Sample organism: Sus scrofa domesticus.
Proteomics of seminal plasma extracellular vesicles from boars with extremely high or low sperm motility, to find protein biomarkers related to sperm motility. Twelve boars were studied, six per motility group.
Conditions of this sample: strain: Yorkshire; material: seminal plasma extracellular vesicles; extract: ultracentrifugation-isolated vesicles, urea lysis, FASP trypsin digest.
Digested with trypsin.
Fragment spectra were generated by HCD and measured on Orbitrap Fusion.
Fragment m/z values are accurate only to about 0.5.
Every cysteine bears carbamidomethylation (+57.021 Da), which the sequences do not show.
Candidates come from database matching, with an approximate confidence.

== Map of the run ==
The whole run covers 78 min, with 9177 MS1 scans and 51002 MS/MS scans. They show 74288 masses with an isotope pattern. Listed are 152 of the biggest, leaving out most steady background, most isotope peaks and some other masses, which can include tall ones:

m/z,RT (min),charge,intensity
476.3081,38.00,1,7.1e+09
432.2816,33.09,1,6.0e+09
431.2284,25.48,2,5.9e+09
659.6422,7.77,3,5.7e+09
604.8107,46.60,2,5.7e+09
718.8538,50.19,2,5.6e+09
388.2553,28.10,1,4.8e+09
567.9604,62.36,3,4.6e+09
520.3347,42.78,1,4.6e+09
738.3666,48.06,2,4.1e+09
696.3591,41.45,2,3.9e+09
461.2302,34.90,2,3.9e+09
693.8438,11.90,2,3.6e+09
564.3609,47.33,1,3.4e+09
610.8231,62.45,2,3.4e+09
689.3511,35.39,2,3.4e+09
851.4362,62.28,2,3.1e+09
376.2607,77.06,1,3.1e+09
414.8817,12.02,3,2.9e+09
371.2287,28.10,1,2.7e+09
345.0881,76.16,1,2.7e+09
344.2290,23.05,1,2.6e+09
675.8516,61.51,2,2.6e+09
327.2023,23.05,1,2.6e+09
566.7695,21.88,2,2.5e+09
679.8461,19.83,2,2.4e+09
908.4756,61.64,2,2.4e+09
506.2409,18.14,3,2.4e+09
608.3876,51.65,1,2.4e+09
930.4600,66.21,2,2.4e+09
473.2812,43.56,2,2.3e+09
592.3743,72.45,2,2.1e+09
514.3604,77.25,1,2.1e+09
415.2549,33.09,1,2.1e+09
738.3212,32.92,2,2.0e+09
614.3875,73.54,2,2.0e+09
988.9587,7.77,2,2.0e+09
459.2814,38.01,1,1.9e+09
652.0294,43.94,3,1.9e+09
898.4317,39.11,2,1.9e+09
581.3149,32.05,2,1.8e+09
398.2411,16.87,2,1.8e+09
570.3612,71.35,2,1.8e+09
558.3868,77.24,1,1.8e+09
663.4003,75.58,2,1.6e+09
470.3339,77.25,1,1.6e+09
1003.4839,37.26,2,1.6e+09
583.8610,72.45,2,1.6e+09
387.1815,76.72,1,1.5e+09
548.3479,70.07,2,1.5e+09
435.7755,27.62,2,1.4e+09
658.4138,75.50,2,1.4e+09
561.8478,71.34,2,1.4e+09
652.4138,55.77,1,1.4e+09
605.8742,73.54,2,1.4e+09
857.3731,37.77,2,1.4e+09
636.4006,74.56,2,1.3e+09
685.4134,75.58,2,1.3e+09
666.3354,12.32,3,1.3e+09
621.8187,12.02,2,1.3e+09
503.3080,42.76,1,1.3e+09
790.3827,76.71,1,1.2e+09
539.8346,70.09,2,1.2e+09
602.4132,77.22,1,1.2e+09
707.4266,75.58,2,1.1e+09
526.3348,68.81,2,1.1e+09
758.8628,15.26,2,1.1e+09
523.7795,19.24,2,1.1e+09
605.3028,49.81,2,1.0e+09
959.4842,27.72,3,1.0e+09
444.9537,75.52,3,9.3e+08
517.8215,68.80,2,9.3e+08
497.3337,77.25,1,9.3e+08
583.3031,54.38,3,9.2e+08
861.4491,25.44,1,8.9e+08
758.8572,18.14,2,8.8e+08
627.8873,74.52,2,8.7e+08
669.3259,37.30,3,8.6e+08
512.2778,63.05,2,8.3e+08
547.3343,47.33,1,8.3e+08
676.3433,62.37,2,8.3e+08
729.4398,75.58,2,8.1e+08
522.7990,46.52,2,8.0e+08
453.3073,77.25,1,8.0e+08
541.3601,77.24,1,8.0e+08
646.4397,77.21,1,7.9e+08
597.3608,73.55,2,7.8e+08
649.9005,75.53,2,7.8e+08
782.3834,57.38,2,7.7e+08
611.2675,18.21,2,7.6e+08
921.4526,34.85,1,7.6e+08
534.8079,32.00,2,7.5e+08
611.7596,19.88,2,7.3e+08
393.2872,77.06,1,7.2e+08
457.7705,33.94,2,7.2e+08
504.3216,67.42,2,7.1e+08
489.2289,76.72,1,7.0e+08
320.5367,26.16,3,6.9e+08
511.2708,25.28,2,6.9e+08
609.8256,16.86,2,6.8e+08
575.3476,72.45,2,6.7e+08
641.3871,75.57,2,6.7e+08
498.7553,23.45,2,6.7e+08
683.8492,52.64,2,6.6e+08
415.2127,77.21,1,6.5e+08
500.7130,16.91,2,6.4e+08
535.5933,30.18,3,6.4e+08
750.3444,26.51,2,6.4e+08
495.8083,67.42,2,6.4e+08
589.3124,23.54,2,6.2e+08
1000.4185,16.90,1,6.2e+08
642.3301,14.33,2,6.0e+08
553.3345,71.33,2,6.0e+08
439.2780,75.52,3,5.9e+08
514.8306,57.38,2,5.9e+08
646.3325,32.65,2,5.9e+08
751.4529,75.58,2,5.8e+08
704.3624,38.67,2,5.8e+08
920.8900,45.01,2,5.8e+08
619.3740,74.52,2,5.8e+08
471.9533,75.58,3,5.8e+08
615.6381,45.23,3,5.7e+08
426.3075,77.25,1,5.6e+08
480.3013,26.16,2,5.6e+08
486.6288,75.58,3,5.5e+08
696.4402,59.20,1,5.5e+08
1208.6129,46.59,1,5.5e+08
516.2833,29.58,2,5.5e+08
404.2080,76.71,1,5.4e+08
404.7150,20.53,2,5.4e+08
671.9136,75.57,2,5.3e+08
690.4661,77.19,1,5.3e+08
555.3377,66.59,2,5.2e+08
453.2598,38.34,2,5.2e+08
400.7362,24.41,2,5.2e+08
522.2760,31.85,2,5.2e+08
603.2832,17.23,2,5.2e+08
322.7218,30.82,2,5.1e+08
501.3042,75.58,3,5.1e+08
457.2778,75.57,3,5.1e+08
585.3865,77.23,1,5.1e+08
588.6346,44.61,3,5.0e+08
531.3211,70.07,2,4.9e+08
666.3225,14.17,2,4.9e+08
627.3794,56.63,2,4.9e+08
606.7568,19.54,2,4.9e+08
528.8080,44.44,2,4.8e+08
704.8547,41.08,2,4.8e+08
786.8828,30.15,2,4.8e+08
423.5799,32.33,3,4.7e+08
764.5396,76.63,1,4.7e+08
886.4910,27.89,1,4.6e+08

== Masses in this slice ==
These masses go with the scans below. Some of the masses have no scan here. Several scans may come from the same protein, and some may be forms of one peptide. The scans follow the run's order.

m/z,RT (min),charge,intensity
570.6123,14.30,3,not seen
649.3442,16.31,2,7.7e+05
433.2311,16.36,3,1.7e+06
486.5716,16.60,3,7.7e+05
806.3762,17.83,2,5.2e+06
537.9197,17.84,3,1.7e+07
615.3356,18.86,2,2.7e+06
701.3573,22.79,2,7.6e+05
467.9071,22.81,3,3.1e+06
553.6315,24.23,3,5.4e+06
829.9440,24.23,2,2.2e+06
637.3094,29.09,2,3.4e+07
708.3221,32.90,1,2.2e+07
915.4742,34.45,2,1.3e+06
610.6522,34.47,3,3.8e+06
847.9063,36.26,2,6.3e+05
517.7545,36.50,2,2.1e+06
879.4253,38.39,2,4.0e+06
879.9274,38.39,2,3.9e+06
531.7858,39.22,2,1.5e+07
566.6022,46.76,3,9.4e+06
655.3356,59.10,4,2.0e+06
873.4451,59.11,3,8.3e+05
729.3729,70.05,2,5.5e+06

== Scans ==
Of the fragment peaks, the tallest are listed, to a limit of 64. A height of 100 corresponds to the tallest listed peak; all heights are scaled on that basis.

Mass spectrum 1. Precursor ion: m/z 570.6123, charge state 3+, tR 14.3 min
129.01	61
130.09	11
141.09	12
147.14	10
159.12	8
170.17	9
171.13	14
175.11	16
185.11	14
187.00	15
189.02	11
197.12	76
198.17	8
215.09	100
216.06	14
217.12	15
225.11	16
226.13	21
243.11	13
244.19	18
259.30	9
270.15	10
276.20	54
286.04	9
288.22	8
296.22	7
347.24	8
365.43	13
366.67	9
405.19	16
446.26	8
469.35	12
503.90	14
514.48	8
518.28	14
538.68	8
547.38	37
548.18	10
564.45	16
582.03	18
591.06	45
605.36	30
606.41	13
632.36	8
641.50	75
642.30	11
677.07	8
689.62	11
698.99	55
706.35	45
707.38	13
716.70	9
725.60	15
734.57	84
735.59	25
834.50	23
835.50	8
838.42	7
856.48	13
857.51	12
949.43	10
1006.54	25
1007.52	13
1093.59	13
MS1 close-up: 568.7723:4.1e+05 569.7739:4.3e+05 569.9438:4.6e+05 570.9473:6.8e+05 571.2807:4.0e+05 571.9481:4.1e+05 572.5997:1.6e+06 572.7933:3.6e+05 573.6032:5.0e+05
Best match: EIADTSSGDKTSLETR
ID confidence: firm
Assigned peaks: 175.11 (y(1)), 215.09 (a(2)), 225.11 (b(2)-H2O), 243.11 (b(2)), 276.20 (y(2)), 296.22 (b(3)-H2O), 365.43 (y(10)+++), 405.19 (y(3)), 503.90 (y(9)++), 518.28 (y(4)), 547.38 (y(10)++), 591.06 (y(11)++), 605.36 (y(5)), 606.41 (y(5) M+1), 632.36 (y(12)-H2O++), 641.50 (y(12)++), 698.99 (y(13)++), 706.35 (y(6)), 707.38 (y(6) M+1), 734.57 (y(14)++), 834.50 (y(7)), 835.50 (y(7) M+1), 949.43 (y(8)), 1006.54 (y(9)), 1007.52 (y(9) M+1), 1093.59 (y(10))

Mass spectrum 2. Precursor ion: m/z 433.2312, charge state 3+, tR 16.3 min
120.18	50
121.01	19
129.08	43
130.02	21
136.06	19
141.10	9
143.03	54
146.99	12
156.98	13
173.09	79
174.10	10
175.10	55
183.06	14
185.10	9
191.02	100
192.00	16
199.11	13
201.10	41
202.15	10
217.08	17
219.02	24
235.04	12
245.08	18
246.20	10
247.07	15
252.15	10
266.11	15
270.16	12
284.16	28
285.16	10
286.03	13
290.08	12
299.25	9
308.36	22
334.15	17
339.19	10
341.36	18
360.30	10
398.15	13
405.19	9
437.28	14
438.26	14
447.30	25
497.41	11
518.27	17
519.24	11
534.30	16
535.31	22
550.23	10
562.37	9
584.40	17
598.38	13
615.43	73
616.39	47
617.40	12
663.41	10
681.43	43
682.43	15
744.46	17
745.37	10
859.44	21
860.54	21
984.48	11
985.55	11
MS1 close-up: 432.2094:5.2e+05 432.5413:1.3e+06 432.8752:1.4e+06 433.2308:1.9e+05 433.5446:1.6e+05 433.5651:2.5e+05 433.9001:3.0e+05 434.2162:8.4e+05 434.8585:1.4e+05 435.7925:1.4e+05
Best match: ISLSSEPSGGVHK
ID confidence: firm
Assigned peaks: 129.08 (y(1)-H2O), 143.03 (y(2)++), 146.99 (y(1)), 173.09 (a(2)), 201.10 (b(2)), 284.16 (y(2)), 341.36 (y(7)++), 497.41 (y(5)), 584.40 (y(6)), 681.43 (y(7)), 682.43 (y(7) M+1), 984.48 (y(10))

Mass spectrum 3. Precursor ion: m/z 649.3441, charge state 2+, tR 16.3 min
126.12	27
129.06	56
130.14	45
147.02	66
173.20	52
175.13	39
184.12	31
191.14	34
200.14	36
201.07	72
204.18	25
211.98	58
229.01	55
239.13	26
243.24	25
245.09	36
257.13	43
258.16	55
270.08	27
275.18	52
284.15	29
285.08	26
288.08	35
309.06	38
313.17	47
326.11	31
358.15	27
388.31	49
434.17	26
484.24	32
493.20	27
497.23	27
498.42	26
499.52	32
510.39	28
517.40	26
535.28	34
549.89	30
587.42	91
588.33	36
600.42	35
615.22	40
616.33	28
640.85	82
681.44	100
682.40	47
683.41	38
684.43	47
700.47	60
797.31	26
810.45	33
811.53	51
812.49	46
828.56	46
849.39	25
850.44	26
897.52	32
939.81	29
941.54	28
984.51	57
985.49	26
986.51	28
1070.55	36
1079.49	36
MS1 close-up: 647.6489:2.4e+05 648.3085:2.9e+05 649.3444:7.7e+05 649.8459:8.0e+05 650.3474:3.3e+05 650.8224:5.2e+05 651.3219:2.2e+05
The same neutral mass as scan 2, in a different charge state and at about the same time. The peaks in common include that scan's b(2), y(1), y(2), y(5), y(7) and y(10).
Best match: ISLSSEPSGGVHK
ID confidence: firm
Assigned peaks: 129.06 (y(1)-H2O), 147.02 (y(1)), 173.20 (a(2)), 201.07 (b(2)), 284.15 (y(2)), 493.20 (y(10)++), 497.23 (y(5)), 681.44 (y(7)), 682.40 (y(7) M+1), 810.45 (y(8)), 897.52 (y(9)), 984.51 (y(10)), 985.49 (y(10) M+1), 986.51 (a(11))

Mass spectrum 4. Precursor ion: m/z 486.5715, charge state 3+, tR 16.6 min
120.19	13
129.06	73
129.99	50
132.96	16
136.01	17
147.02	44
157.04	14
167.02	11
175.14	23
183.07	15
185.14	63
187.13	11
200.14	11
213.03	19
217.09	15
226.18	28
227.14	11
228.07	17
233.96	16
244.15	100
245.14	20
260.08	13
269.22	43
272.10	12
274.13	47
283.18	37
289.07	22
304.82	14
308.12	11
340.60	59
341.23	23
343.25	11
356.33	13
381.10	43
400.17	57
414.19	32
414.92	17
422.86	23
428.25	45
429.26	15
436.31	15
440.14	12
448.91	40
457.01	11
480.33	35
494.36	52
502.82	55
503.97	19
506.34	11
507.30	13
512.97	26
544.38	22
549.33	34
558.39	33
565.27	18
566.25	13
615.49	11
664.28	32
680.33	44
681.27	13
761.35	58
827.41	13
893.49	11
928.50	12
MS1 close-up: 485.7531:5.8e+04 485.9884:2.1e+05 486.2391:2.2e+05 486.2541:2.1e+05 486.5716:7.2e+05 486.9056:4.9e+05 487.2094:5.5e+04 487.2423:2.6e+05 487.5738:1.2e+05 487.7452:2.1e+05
Best match: DRGVHDFCQVPK
ID confidence: firm
Assigned peaks: 120.19 (Imm-F), 129.06 (y(1)-H2O), 147.02 (y(1)), 226.18 (y(2)-H2O), 244.15 (y(2)), 272.10 (b(2)), 283.18 (b(5)++), 340.60 (b(6)++), 343.25 (y(3)), 414.19 (b(7)++), 428.25 (b(4)), 429.26 (b(4) M+1), 494.36 (b(8)++), 558.39 (b(9)++), 565.27 (b(5) or y(9)++), 680.33 (b(6)), 681.27 (b(6) M+1), 827.41 (b(7)), 893.49 (y(7))

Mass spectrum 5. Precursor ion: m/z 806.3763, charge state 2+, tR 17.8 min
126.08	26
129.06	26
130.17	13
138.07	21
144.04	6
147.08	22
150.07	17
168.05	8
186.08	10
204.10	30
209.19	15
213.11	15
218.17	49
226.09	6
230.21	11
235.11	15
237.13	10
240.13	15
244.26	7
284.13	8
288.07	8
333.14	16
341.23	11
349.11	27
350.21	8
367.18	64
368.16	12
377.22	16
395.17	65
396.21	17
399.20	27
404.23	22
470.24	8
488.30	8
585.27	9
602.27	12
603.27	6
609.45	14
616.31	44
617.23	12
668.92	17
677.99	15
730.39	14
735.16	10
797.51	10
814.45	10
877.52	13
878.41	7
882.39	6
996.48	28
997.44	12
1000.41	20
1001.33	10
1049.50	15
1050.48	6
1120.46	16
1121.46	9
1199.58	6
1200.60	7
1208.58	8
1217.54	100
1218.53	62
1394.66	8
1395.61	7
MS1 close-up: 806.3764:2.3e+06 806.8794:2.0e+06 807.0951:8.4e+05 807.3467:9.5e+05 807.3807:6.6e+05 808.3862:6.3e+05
Best match: GTVHPAGDFNPDADAK
ID confidence: firm
Assigned peaks: 129.06 (y(1)-H2O), 147.08 (y(1)), 218.17 (y(2)), 230.21 (a(3)), 240.13 (b(3)-H2O), 333.14 (y(3)), 367.18 (a(4)), 377.22 (b(4)-H2O), 395.17 (b(4)), 396.21 (b(4) M+1), 404.23 (y(4)), 602.27 (b(7)-H2O), 609.45 (y(12)++), 616.31 (y(6)), 617.23 (y(6) M+1), 668.92 (y(13)-H2O++), 677.99 (y(13)++), 730.39 (y(7)), 797.51 (precursor-H2O++), 877.52 (y(8)), 878.41 (y(8) M+1), 882.39 (b(9)), 996.48 (b(10)), 997.44 (b(10) M+1), 1049.50 (y(10)), 1050.48 (y(10) M+1), 1120.46 (y(11)), 1121.46 (y(11) M+1), 1199.58 (y(12)-H2O), 1200.60 (y(12)-NH3), 1208.58 (b(12)), 1217.54 (y(12)), 1218.53 (y(12) M+1), 1394.66 (b(14)), 1395.61 (b(14) M+1)

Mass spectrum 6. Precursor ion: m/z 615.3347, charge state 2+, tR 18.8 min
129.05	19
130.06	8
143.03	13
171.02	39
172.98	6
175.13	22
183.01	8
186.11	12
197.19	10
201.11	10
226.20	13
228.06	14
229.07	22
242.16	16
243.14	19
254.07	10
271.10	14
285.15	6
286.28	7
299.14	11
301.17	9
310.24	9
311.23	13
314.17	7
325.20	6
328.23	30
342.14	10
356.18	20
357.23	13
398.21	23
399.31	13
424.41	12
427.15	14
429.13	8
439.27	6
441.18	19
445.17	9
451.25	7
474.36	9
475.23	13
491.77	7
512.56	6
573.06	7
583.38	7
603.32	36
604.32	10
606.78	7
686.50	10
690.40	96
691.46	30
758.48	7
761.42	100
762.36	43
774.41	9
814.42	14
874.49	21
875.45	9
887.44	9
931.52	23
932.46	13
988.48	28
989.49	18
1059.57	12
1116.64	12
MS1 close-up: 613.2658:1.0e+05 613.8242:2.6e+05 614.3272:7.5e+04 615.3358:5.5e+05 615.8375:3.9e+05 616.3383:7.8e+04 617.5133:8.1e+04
Best match: LGAGGLASGATAQR
ID confidence: firm
Assigned peaks: 143.03 (a(2)), 171.02 (b(2)), 175.13 (y(1)), 242.16 (b(3)), 271.10 (a(4)), 285.15 (y(2)-H2O), 286.28 (y(2)-NH3), 299.14 (b(4)), 328.23 (a(5)), 356.18 (b(5)), 451.25 (b(6)-H2O), 475.23 (y(4)), 603.32 (y(6)), 604.32 (y(6) M+1), 690.40 (y(7)), 691.46 (y(7) M+1), 761.42 (y(8)), 762.36 (y(8) M+1), 874.49 (y(9)), 875.45 (y(9) M+1), 931.52 (y(10)), 932.46 (y(10) M+1), 988.48 (y(11)), 989.49 (y(11) M+1), 1059.57 (y(12)), 1116.64 (y(13))

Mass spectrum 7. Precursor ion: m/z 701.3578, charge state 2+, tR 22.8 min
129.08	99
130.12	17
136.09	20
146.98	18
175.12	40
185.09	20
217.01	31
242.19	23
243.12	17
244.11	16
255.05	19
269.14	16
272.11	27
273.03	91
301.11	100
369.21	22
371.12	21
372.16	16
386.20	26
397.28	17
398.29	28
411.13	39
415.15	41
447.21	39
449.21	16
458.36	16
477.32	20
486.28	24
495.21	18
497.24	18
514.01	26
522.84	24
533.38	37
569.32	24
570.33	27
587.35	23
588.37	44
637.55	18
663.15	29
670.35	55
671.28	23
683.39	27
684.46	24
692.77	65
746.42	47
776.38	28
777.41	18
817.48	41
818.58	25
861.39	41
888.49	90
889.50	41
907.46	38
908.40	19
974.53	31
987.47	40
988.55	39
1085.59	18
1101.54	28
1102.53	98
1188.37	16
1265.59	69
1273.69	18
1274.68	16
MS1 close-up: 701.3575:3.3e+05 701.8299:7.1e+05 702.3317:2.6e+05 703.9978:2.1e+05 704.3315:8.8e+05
Best match: KGNDVAFHFNPR
ID confidence: firm
Assigned peaks: 175.12 (y(1)), 272.11 (y(2) or a(3)), 369.21 (y(3)-NH3), 386.20 (y(3)), 397.28 (b(4)-H2O), 398.29 (b(4)-NH3), 415.15 (b(4)), 486.28 (a(5)), 497.24 (b(5)-NH3), 533.38 (y(4)), 637.55 (y(11)++), 670.35 (y(5)), 671.28 (y(5) M+1), 817.48 (y(6)), 818.58 (y(6) M+1), 888.49 (y(7)), 889.50 (y(7) M+1), 987.47 (y(8)), 1102.53 (y(9)), 1273.69 (y(11)), 1274.68 (y(11) M+1)

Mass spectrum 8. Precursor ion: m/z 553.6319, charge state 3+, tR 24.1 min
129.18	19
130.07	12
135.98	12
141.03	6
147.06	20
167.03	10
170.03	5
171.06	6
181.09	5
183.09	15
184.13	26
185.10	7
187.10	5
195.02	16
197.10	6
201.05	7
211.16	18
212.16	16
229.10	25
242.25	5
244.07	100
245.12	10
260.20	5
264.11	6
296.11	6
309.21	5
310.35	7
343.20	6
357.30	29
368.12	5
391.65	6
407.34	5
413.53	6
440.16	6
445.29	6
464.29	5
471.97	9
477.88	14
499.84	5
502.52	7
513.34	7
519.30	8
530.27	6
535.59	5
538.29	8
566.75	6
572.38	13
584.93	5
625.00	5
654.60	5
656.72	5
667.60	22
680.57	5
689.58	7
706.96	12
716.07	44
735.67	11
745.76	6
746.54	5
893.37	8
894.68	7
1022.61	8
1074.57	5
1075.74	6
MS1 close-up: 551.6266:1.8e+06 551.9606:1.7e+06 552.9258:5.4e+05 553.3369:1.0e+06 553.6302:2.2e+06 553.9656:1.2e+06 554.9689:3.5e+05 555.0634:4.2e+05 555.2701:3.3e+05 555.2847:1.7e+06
Best match: NNPPTLEGTYSKPLK
ID confidence: firm
Assigned peaks: 129.18 (y(1)-H2O), 135.98 (Imm-Y), 147.06 (y(1)), 201.05 (a(2)), 211.16 (b(2)-H2O), 229.10 (b(2)), 242.25 (y(2)-H2O), 260.20 (y(2)), 309.21 (b(3)-NH3), 357.30 (y(3)), 477.88 (y(13)+++), 572.38 (y(5)), 667.60 (y(12)++), 706.96 (y(13)-H2O++), 716.07 (y(13)++), 735.67 (y(6)), 893.37 (y(8)), 1022.61 (y(9))

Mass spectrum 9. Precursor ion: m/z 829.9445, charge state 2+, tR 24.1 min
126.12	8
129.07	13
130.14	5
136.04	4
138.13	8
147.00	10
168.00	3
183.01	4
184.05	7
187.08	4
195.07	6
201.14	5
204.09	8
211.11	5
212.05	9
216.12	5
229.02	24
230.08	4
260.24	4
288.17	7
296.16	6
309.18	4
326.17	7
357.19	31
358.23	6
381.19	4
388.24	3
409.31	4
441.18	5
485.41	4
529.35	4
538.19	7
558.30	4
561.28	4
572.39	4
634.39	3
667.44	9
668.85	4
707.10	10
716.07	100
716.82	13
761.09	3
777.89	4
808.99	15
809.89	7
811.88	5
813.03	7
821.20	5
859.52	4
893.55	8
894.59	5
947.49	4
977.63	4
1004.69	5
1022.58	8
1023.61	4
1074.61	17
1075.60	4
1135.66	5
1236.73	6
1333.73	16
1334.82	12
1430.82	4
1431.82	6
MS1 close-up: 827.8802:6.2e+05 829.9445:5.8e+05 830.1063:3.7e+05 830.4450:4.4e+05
The same neutral mass as scan 8, in a different charge state and at about the same time. The peaks in common include that scan's y(1), y(2), y(3), y(5), y(8), y(9), y(12)++ and y(13)++.
Best match: NNPPTLEGTYSKPLK
ID confidence: firm
Assigned peaks: 129.07 (y(1)-H2O), 136.04 (Imm-Y), 147.00 (y(1)), 201.14 (a(2)), 211.11 (b(2)-H2O), 212.05 (b(2)-NH3), 229.02 (b(2)), 260.24 (y(2)), 309.18 (b(3)-NH3), 326.17 (b(3)), 357.19 (y(3)), 358.23 (y(3) M+1), 485.41 (y(4)), 572.39 (y(5)), 667.44 (y(12)++), 707.10 (y(13)-H2O++), 716.07 (y(13)++), 893.55 (y(8)), 894.59 (y(8) M+1), 1022.58 (y(9)), 1023.61 (y(9) M+1), 1135.66 (y(10)), 1236.73 (y(11)), 1333.73 (y(12)), 1334.82 (y(12) M+1), 1430.82 (y(13))

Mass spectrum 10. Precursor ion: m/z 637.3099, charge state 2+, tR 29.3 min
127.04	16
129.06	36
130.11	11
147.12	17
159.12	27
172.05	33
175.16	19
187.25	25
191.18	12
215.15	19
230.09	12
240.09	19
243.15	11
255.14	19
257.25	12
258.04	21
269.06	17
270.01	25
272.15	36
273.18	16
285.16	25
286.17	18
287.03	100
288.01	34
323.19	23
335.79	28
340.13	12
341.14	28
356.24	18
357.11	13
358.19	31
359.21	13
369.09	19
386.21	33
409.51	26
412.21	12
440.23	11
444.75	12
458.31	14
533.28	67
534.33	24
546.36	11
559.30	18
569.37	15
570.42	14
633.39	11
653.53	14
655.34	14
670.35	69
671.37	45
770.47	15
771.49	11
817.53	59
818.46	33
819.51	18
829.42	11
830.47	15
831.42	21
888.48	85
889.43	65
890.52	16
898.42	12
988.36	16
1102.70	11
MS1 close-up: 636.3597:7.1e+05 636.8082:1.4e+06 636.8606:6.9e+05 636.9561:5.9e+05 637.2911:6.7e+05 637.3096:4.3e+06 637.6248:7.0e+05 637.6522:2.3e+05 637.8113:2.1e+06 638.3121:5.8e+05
Against scan 7, the neutral mass is about 128.10 Da lighter. Recurring here: scan 7's y(1), y(4), y(5), y(6) and y(7). Shifted by that mass: that scan's b(4) to 287.03 (b(3) here).
Best match: GNDVAFHFNPR
ID confidence: firm
Assigned peaks: 172.05 (b(2)), 175.16 (y(1)), 255.14 (y(2)-NH3), 269.06 (b(3)-H2O), 270.01 (b(3)-NH3), 272.15 (y(2)), 287.03 (b(3)), 335.79 (y(5)++), 358.19 (a(4)), 369.09 (b(4)-NH3), 386.21 (y(3) or b(4)), 409.51 (y(6)++), 440.23 (b(5)-NH3), 444.75 (y(7)++ or b(8)++), 533.28 (y(4)), 534.33 (y(4) M+1), 670.35 (y(5)), 817.53 (y(6)), 818.46 (y(6) M+1), 888.48 (y(7))

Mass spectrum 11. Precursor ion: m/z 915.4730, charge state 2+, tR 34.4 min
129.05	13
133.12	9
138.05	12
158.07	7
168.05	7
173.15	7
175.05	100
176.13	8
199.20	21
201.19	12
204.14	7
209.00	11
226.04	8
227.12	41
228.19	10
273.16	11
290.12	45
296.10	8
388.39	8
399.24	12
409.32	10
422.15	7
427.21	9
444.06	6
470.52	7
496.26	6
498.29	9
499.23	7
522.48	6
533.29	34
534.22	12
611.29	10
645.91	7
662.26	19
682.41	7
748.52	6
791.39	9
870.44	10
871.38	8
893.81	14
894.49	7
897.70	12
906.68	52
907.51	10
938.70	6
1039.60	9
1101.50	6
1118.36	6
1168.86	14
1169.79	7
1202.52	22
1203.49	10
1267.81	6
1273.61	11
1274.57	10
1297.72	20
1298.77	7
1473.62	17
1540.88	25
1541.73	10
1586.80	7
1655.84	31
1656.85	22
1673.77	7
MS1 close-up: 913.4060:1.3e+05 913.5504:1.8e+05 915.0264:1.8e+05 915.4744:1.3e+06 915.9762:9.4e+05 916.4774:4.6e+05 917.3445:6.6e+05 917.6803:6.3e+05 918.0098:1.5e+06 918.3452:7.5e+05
Best match: ILISLATGNREEGGEDR
ID confidence: firm
Assigned peaks: 158.07 (y(1)-NH3), 175.05 (y(1)), 199.20 (a(2)), 227.12 (b(2)), 273.16 (y(2)-NH3), 290.12 (y(2)), 399.24 (a(4)), 409.32 (b(4)-H2O), 427.21 (b(4)), 533.29 (y(5)), 534.22 (y(5) M+1), 611.29 (b(6)), 645.91 (y(12)++), 662.26 (y(6)), 791.39 (y(7)), 906.68 (precursor-H2O++), 1039.60 (b(10)), 1101.50 (y(10)-NH3), 1118.36 (y(10)), 1202.52 (y(11)-NH3), 1203.49 (y(11)-NH3 M+1), 1273.61 (y(12)-NH3), 1274.57 (y(12)-NH3 M+1), 1297.72 (b(12)), 1298.77 (b(12) M+1), 1473.62 (y(14)-NH3), 1540.88 (b(15)), 1541.73 (b(15) M+1), 1586.80 (y(15)-NH3), 1655.84 (b(16)), 1656.85 (b(16) M+1)

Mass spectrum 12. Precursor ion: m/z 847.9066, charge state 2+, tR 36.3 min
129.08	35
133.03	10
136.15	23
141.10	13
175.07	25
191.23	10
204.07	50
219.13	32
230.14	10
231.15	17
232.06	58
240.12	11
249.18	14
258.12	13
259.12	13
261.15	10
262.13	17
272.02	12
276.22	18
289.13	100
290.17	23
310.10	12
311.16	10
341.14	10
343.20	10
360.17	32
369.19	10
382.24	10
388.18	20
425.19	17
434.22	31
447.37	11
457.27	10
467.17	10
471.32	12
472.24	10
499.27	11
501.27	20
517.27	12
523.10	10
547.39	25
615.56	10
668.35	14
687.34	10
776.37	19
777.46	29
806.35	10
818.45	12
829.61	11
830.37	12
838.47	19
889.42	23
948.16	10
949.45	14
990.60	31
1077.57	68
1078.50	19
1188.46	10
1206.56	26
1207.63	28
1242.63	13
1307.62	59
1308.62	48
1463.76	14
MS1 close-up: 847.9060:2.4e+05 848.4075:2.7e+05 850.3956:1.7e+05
Best match: CAGVTESTINDLATSR
ID confidence: firm
Assigned peaks: 133.03 (a(1)), 175.07 (y(1)), 204.07 (a(2)), 232.06 (b(2)), 261.15 (a(3)), 262.13 (y(2)), 289.13 (b(3)), 360.17 (a(4)), 388.18 (b(4)), 434.22 (y(4)), 547.39 (y(5)), 687.34 (b(7)-H2O), 776.37 (y(7)), 806.35 (b(8)), 889.42 (y(8)), 990.60 (y(9)), 1077.57 (y(10)), 1078.50 (y(10) M+1), 1206.56 (y(11)), 1307.62 (y(12)), 1308.62 (y(12) M+1), 1463.76 (y(14))

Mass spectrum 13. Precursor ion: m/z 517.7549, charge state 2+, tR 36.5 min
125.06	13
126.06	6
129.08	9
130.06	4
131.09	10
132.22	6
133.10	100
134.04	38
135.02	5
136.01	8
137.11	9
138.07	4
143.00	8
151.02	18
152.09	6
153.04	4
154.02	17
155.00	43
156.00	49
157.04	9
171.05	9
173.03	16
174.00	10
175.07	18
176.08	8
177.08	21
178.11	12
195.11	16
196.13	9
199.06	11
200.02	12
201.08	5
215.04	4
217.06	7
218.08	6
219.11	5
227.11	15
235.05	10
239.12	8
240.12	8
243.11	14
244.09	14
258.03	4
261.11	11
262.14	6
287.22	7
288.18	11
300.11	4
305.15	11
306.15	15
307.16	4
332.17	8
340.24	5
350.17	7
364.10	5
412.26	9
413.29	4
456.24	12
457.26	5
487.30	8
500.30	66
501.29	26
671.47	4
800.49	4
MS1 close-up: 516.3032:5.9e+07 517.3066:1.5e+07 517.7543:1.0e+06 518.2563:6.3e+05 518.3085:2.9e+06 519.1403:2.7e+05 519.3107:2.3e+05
Best match: no reliable match

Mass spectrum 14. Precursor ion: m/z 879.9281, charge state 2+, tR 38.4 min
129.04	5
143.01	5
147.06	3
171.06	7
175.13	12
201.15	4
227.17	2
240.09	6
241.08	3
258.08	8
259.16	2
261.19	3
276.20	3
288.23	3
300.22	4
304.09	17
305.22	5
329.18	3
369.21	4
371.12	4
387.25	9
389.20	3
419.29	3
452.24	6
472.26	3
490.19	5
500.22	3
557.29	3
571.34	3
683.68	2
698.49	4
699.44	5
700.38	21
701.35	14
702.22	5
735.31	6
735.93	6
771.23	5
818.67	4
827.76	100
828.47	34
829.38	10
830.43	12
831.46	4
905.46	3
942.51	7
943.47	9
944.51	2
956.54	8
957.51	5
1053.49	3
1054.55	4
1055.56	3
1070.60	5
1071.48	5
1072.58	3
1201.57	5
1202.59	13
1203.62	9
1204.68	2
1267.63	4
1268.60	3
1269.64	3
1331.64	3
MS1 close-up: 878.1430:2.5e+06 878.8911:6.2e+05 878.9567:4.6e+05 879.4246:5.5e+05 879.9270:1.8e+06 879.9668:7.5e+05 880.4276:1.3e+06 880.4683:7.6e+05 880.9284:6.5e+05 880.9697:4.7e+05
Best match: VAEQEMQLEPIADER as its M+1 isotope
ID confidence: good
Assigned peaks: 171.06 (b(2)), 175.13 (y(1)), 300.22 (b(3)), 304.09 (y(2)), 419.29 (y(3)), 472.26 (y(4)-H2O), 490.19 (y(4)), 557.29 (b(5)), 700.38 (y(6)), 829.38 (y(7)), 942.51 (y(8)), 1053.49 (y(9)-NH3), 1070.60 (y(9)), 1201.57 (y(10)), 1268.60 (b(11)), 1269.64 (b(11) M+1)

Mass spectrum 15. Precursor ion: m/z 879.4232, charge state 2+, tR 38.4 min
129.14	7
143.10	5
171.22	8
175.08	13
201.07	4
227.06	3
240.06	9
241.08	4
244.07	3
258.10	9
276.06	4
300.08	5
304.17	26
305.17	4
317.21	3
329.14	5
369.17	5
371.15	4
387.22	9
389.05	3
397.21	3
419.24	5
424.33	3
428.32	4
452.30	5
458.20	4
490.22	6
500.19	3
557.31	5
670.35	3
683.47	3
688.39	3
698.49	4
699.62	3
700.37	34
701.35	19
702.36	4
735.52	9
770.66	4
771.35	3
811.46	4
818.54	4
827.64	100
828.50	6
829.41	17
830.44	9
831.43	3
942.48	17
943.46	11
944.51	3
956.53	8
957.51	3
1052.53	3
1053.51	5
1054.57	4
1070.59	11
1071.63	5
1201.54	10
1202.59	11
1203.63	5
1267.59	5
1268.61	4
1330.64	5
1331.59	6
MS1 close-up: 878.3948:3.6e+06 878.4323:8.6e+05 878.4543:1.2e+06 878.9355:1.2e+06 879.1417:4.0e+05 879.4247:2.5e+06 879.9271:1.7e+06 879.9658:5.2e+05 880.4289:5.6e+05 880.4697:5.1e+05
Best match: VAEQEMQLEPIADER
ID confidence: firm
Assigned peaks: 143.10 (a(2)), 171.22 (b(2)), 175.08 (y(1)), 300.08 (b(3)), 304.17 (y(2)), 419.24 (y(3)), 428.32 (b(4)), 490.22 (y(4)), 557.31 (b(5)), 670.35 (b(6)-H2O), 688.39 (b(6)), 700.37 (y(6)), 701.35 (y(6) M+1), 811.46 (y(7)-H2O), 829.41 (y(7)), 830.44 (y(7) M+1), 942.48 (y(8)), 943.46 (y(8) M+1), 1052.53 (y(9)-H2O), 1053.51 (y(9)-NH3), 1054.57 (y(9)-NH3 M+1), 1070.59 (y(9)), 1071.63 (y(9) M+1), 1201.54 (y(10)), 1268.61 (b(11)), 1330.64 (y(11))

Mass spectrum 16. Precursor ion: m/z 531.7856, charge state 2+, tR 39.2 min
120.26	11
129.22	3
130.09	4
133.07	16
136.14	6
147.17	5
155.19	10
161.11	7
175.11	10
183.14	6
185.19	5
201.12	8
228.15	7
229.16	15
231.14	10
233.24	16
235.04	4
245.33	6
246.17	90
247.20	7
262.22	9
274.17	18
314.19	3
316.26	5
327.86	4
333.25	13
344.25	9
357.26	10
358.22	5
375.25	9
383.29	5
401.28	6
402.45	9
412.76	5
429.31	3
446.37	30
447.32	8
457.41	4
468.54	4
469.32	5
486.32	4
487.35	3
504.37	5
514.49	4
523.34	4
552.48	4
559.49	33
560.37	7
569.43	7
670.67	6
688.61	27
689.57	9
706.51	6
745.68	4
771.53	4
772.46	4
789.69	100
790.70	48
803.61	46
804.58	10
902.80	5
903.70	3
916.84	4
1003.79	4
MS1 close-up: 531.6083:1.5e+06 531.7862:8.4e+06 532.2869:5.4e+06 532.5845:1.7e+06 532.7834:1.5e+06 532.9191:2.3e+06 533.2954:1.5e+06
Best match: CLTEILASR
ID confidence: firm
Assigned peaks: 133.07 (a(1)), 175.11 (y(1)), 246.17 (a(2)), 262.22 (y(2)), 274.17 (b(2)), 316.26 (y(3)-NH3), 333.25 (y(3)), 357.26 (b(3)-H2O), 375.25 (b(3)), 429.31 (y(4)-NH3), 446.37 (y(4)), 447.32 (y(4) M+1), 486.32 (b(4)-H2O), 504.37 (b(4)), 559.49 (y(5)), 560.37 (y(5) M+1), 688.61 (y(6)), 689.57 (y(6) M+1), 771.53 (y(7)-H2O), 772.46 (y(7)-NH3), 789.69 (y(7)), 790.70 (y(7) M+1)

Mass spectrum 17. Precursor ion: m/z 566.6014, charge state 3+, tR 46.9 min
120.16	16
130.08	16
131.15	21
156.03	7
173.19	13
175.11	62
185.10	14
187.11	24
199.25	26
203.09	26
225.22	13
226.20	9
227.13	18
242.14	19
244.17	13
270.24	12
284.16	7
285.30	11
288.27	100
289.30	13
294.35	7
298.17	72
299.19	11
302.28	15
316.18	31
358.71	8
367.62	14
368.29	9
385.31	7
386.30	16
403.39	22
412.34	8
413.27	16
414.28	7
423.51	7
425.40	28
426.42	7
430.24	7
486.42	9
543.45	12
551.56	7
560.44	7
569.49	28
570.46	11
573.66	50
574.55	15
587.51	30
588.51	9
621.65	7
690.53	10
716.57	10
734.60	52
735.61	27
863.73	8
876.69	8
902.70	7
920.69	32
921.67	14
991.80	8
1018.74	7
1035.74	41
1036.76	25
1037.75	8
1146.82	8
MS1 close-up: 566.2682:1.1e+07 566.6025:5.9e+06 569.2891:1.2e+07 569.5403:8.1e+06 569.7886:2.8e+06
Best match: no confident match

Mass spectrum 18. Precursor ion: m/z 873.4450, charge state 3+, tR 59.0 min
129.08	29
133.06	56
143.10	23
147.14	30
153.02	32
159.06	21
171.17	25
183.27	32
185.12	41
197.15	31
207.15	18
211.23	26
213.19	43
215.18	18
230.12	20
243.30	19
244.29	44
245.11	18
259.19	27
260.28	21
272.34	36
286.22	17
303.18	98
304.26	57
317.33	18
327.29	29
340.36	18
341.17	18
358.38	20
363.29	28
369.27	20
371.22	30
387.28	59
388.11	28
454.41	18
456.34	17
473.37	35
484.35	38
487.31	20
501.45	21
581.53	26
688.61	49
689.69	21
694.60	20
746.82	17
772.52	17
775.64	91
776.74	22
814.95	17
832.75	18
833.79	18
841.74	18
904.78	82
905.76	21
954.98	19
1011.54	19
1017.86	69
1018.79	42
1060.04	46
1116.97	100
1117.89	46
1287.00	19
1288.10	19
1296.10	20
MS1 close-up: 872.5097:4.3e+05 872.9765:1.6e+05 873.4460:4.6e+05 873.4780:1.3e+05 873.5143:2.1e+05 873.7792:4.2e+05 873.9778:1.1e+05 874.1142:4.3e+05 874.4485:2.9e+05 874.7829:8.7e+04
Best match: TGIDNPIFDTEEGIVLESPHHAVK
ID confidence: firm
Assigned peaks: 147.14 (y(1)), 244.29 (a(3)), 272.34 (b(3)), 317.33 (y(3)), 369.27 (b(4)-H2O), 387.28 (b(4)), 454.41 (y(4)), 484.35 (b(5)-NH3), 501.45 (b(5)), 581.53 (b(6)-NH3), 688.61 (y(6)), 689.69 (y(6) M+1), 694.60 (b(7)-NH3), 775.64 (y(7)), 776.74 (y(7) M+1), 904.78 (y(8)), 905.76 (y(8) M+1), 954.98 (y(17)++), 1017.86 (y(9)), 1018.79 (y(9) M+1), 1060.04 (y(19)++), 1116.97 (y(20)++ or y(10)), 1287.00 (y(12)), 1288.10 (y(12) M+1)

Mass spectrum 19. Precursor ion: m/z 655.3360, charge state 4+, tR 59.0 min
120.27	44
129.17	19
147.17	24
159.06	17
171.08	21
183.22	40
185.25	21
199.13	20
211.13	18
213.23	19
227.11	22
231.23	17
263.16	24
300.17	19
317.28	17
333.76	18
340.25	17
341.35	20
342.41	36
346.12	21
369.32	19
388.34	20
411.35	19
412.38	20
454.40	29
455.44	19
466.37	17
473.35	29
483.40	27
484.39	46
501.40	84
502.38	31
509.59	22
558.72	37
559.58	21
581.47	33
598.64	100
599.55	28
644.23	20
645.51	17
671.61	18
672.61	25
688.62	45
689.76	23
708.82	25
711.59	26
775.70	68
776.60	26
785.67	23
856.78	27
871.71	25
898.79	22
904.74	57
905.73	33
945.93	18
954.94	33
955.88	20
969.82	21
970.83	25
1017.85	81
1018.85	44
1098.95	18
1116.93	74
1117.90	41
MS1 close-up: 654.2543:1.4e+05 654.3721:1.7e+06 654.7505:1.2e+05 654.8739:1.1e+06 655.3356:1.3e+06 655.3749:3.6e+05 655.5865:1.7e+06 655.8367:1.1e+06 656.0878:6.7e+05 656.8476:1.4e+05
The same neutral mass as scan 18, in a different charge state and at about the same time. Recurring here: scan 18's y(1), y(3), y(4), y(6), y(7), y(8), y(9) and y(17)++.
Best match: TGIDNPIFDTEEGIVLESPHHAVK
ID confidence: firm
Assigned peaks: 120.27 (Imm-F), 147.17 (y(1)), 317.28 (y(3)), 369.32 (b(4)-H2O), 454.40 (y(4)), 483.40 (b(5)-H2O), 501.40 (b(5)), 502.38 (b(5) M+1), 509.59 (y(9)++), 581.47 (b(6)-NH3), 598.64 (b(6)), 599.55 (b(6) M+1), 644.23 (y(12)++), 671.61 (y(6)-NH3), 688.62 (y(6)), 689.76 (y(6) M+1), 708.82 (y(13)++), 711.59 (b(7)), 775.70 (y(7)), 776.60 (y(7) M+1), 904.74 (y(8)), 905.73 (y(8) M+1), 954.94 (y(17)++), 1017.85 (y(9)), 1018.85 (y(9) M+1), 1098.95 (y(10)-H2O), 1116.93 (y(10) or y(20)++)

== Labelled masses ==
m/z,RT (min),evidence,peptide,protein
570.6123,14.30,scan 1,EIADTSSGDKTSLETR,Annexin (A0A8D0RSK3)
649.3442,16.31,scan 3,ISLSSEPSGGVHK,"Alpha-1,4 glucan phosphorylase (A0A4X1SEW9)"
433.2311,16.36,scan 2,ISLSSEPSGGVHK,"Alpha-1,4 glucan phosphorylase (A0A4X1SEW9)"
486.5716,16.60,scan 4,DRGVHDFCQVPK,SPINT2
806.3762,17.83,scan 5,GTVHPAGDFNPDADAK,Annexin (A0A8D0RSK3)
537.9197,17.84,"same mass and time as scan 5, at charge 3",GTVHPAGDFNPDADAK,Annexin (A0A8D0RSK3)
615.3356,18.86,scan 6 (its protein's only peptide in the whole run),LGAGGLASGATAQR,PRRT1 (rests on one peptide)
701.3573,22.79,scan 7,KGNDVAFHFNPR,Galectin (A0A8D1CPB2)
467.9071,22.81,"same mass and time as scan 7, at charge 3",KGNDVAFHFNPR,Galectin (A0A8D1CPB2)
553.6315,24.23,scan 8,NNPPTLEGTYSKPLK,Serine/threonine-protein kinase 24 (A0A8D0PGG9)
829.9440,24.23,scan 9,NNPPTLEGTYSKPLK,Serine/threonine-protein kinase 24 (A0A8D0PGG9)
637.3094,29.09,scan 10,GNDVAFHFNPR,Galectin (A0A8D1CPB2)
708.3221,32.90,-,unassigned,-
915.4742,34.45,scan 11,ILISLATGNREEGGEDR,Annexin (A0A8D0RSK3)
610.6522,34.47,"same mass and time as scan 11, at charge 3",ILISLATGNREEGGEDR,Annexin (A0A8D0RSK3)
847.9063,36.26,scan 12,CAGVTESTINDLATSR,SPINT2
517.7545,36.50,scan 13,unassigned,-
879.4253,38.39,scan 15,VAEQEMQLEPIADER,PALS1
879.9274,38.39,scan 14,VAEQEMQLEPIADER as its M+1 isotope,PALS1
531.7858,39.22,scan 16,CLTEILASR,Annexin (A0A8D0RSK3)
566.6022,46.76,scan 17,unassigned,-
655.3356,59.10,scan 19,TGIDNPIFDTEEGIVLESPHHAVK,PALS1
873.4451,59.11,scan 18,TGIDNPIFDTEEGIVLESPHHAVK,PALS1
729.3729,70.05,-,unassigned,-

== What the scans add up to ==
- Scans 1, 5, 11 and 16: 4 peptides of Annexin (A0A8D0RSK3). These scans cover residues 117-125, 358-373, 503-519 and 534-549 of its 676 residues.
- Scans 4 and 12: 2 peptides of Kunitz-type protease inhibitor 2 (SPINT2, A0A4X1TAN7). These scans cover residues 31-42 and 88-103 of its 252 residues.
- Scans 7 and 10: 2 peptides of Galectin (A0A8D1CPB2). These scans cover residues 189-200 of its 288 residues.
- Scans 14, 15, 18 and 19: 2 peptides of Protein PALS1 (PALS1, A0A8D0P908). These scans cover residues 97-120 and 227-241 of its 675 residues.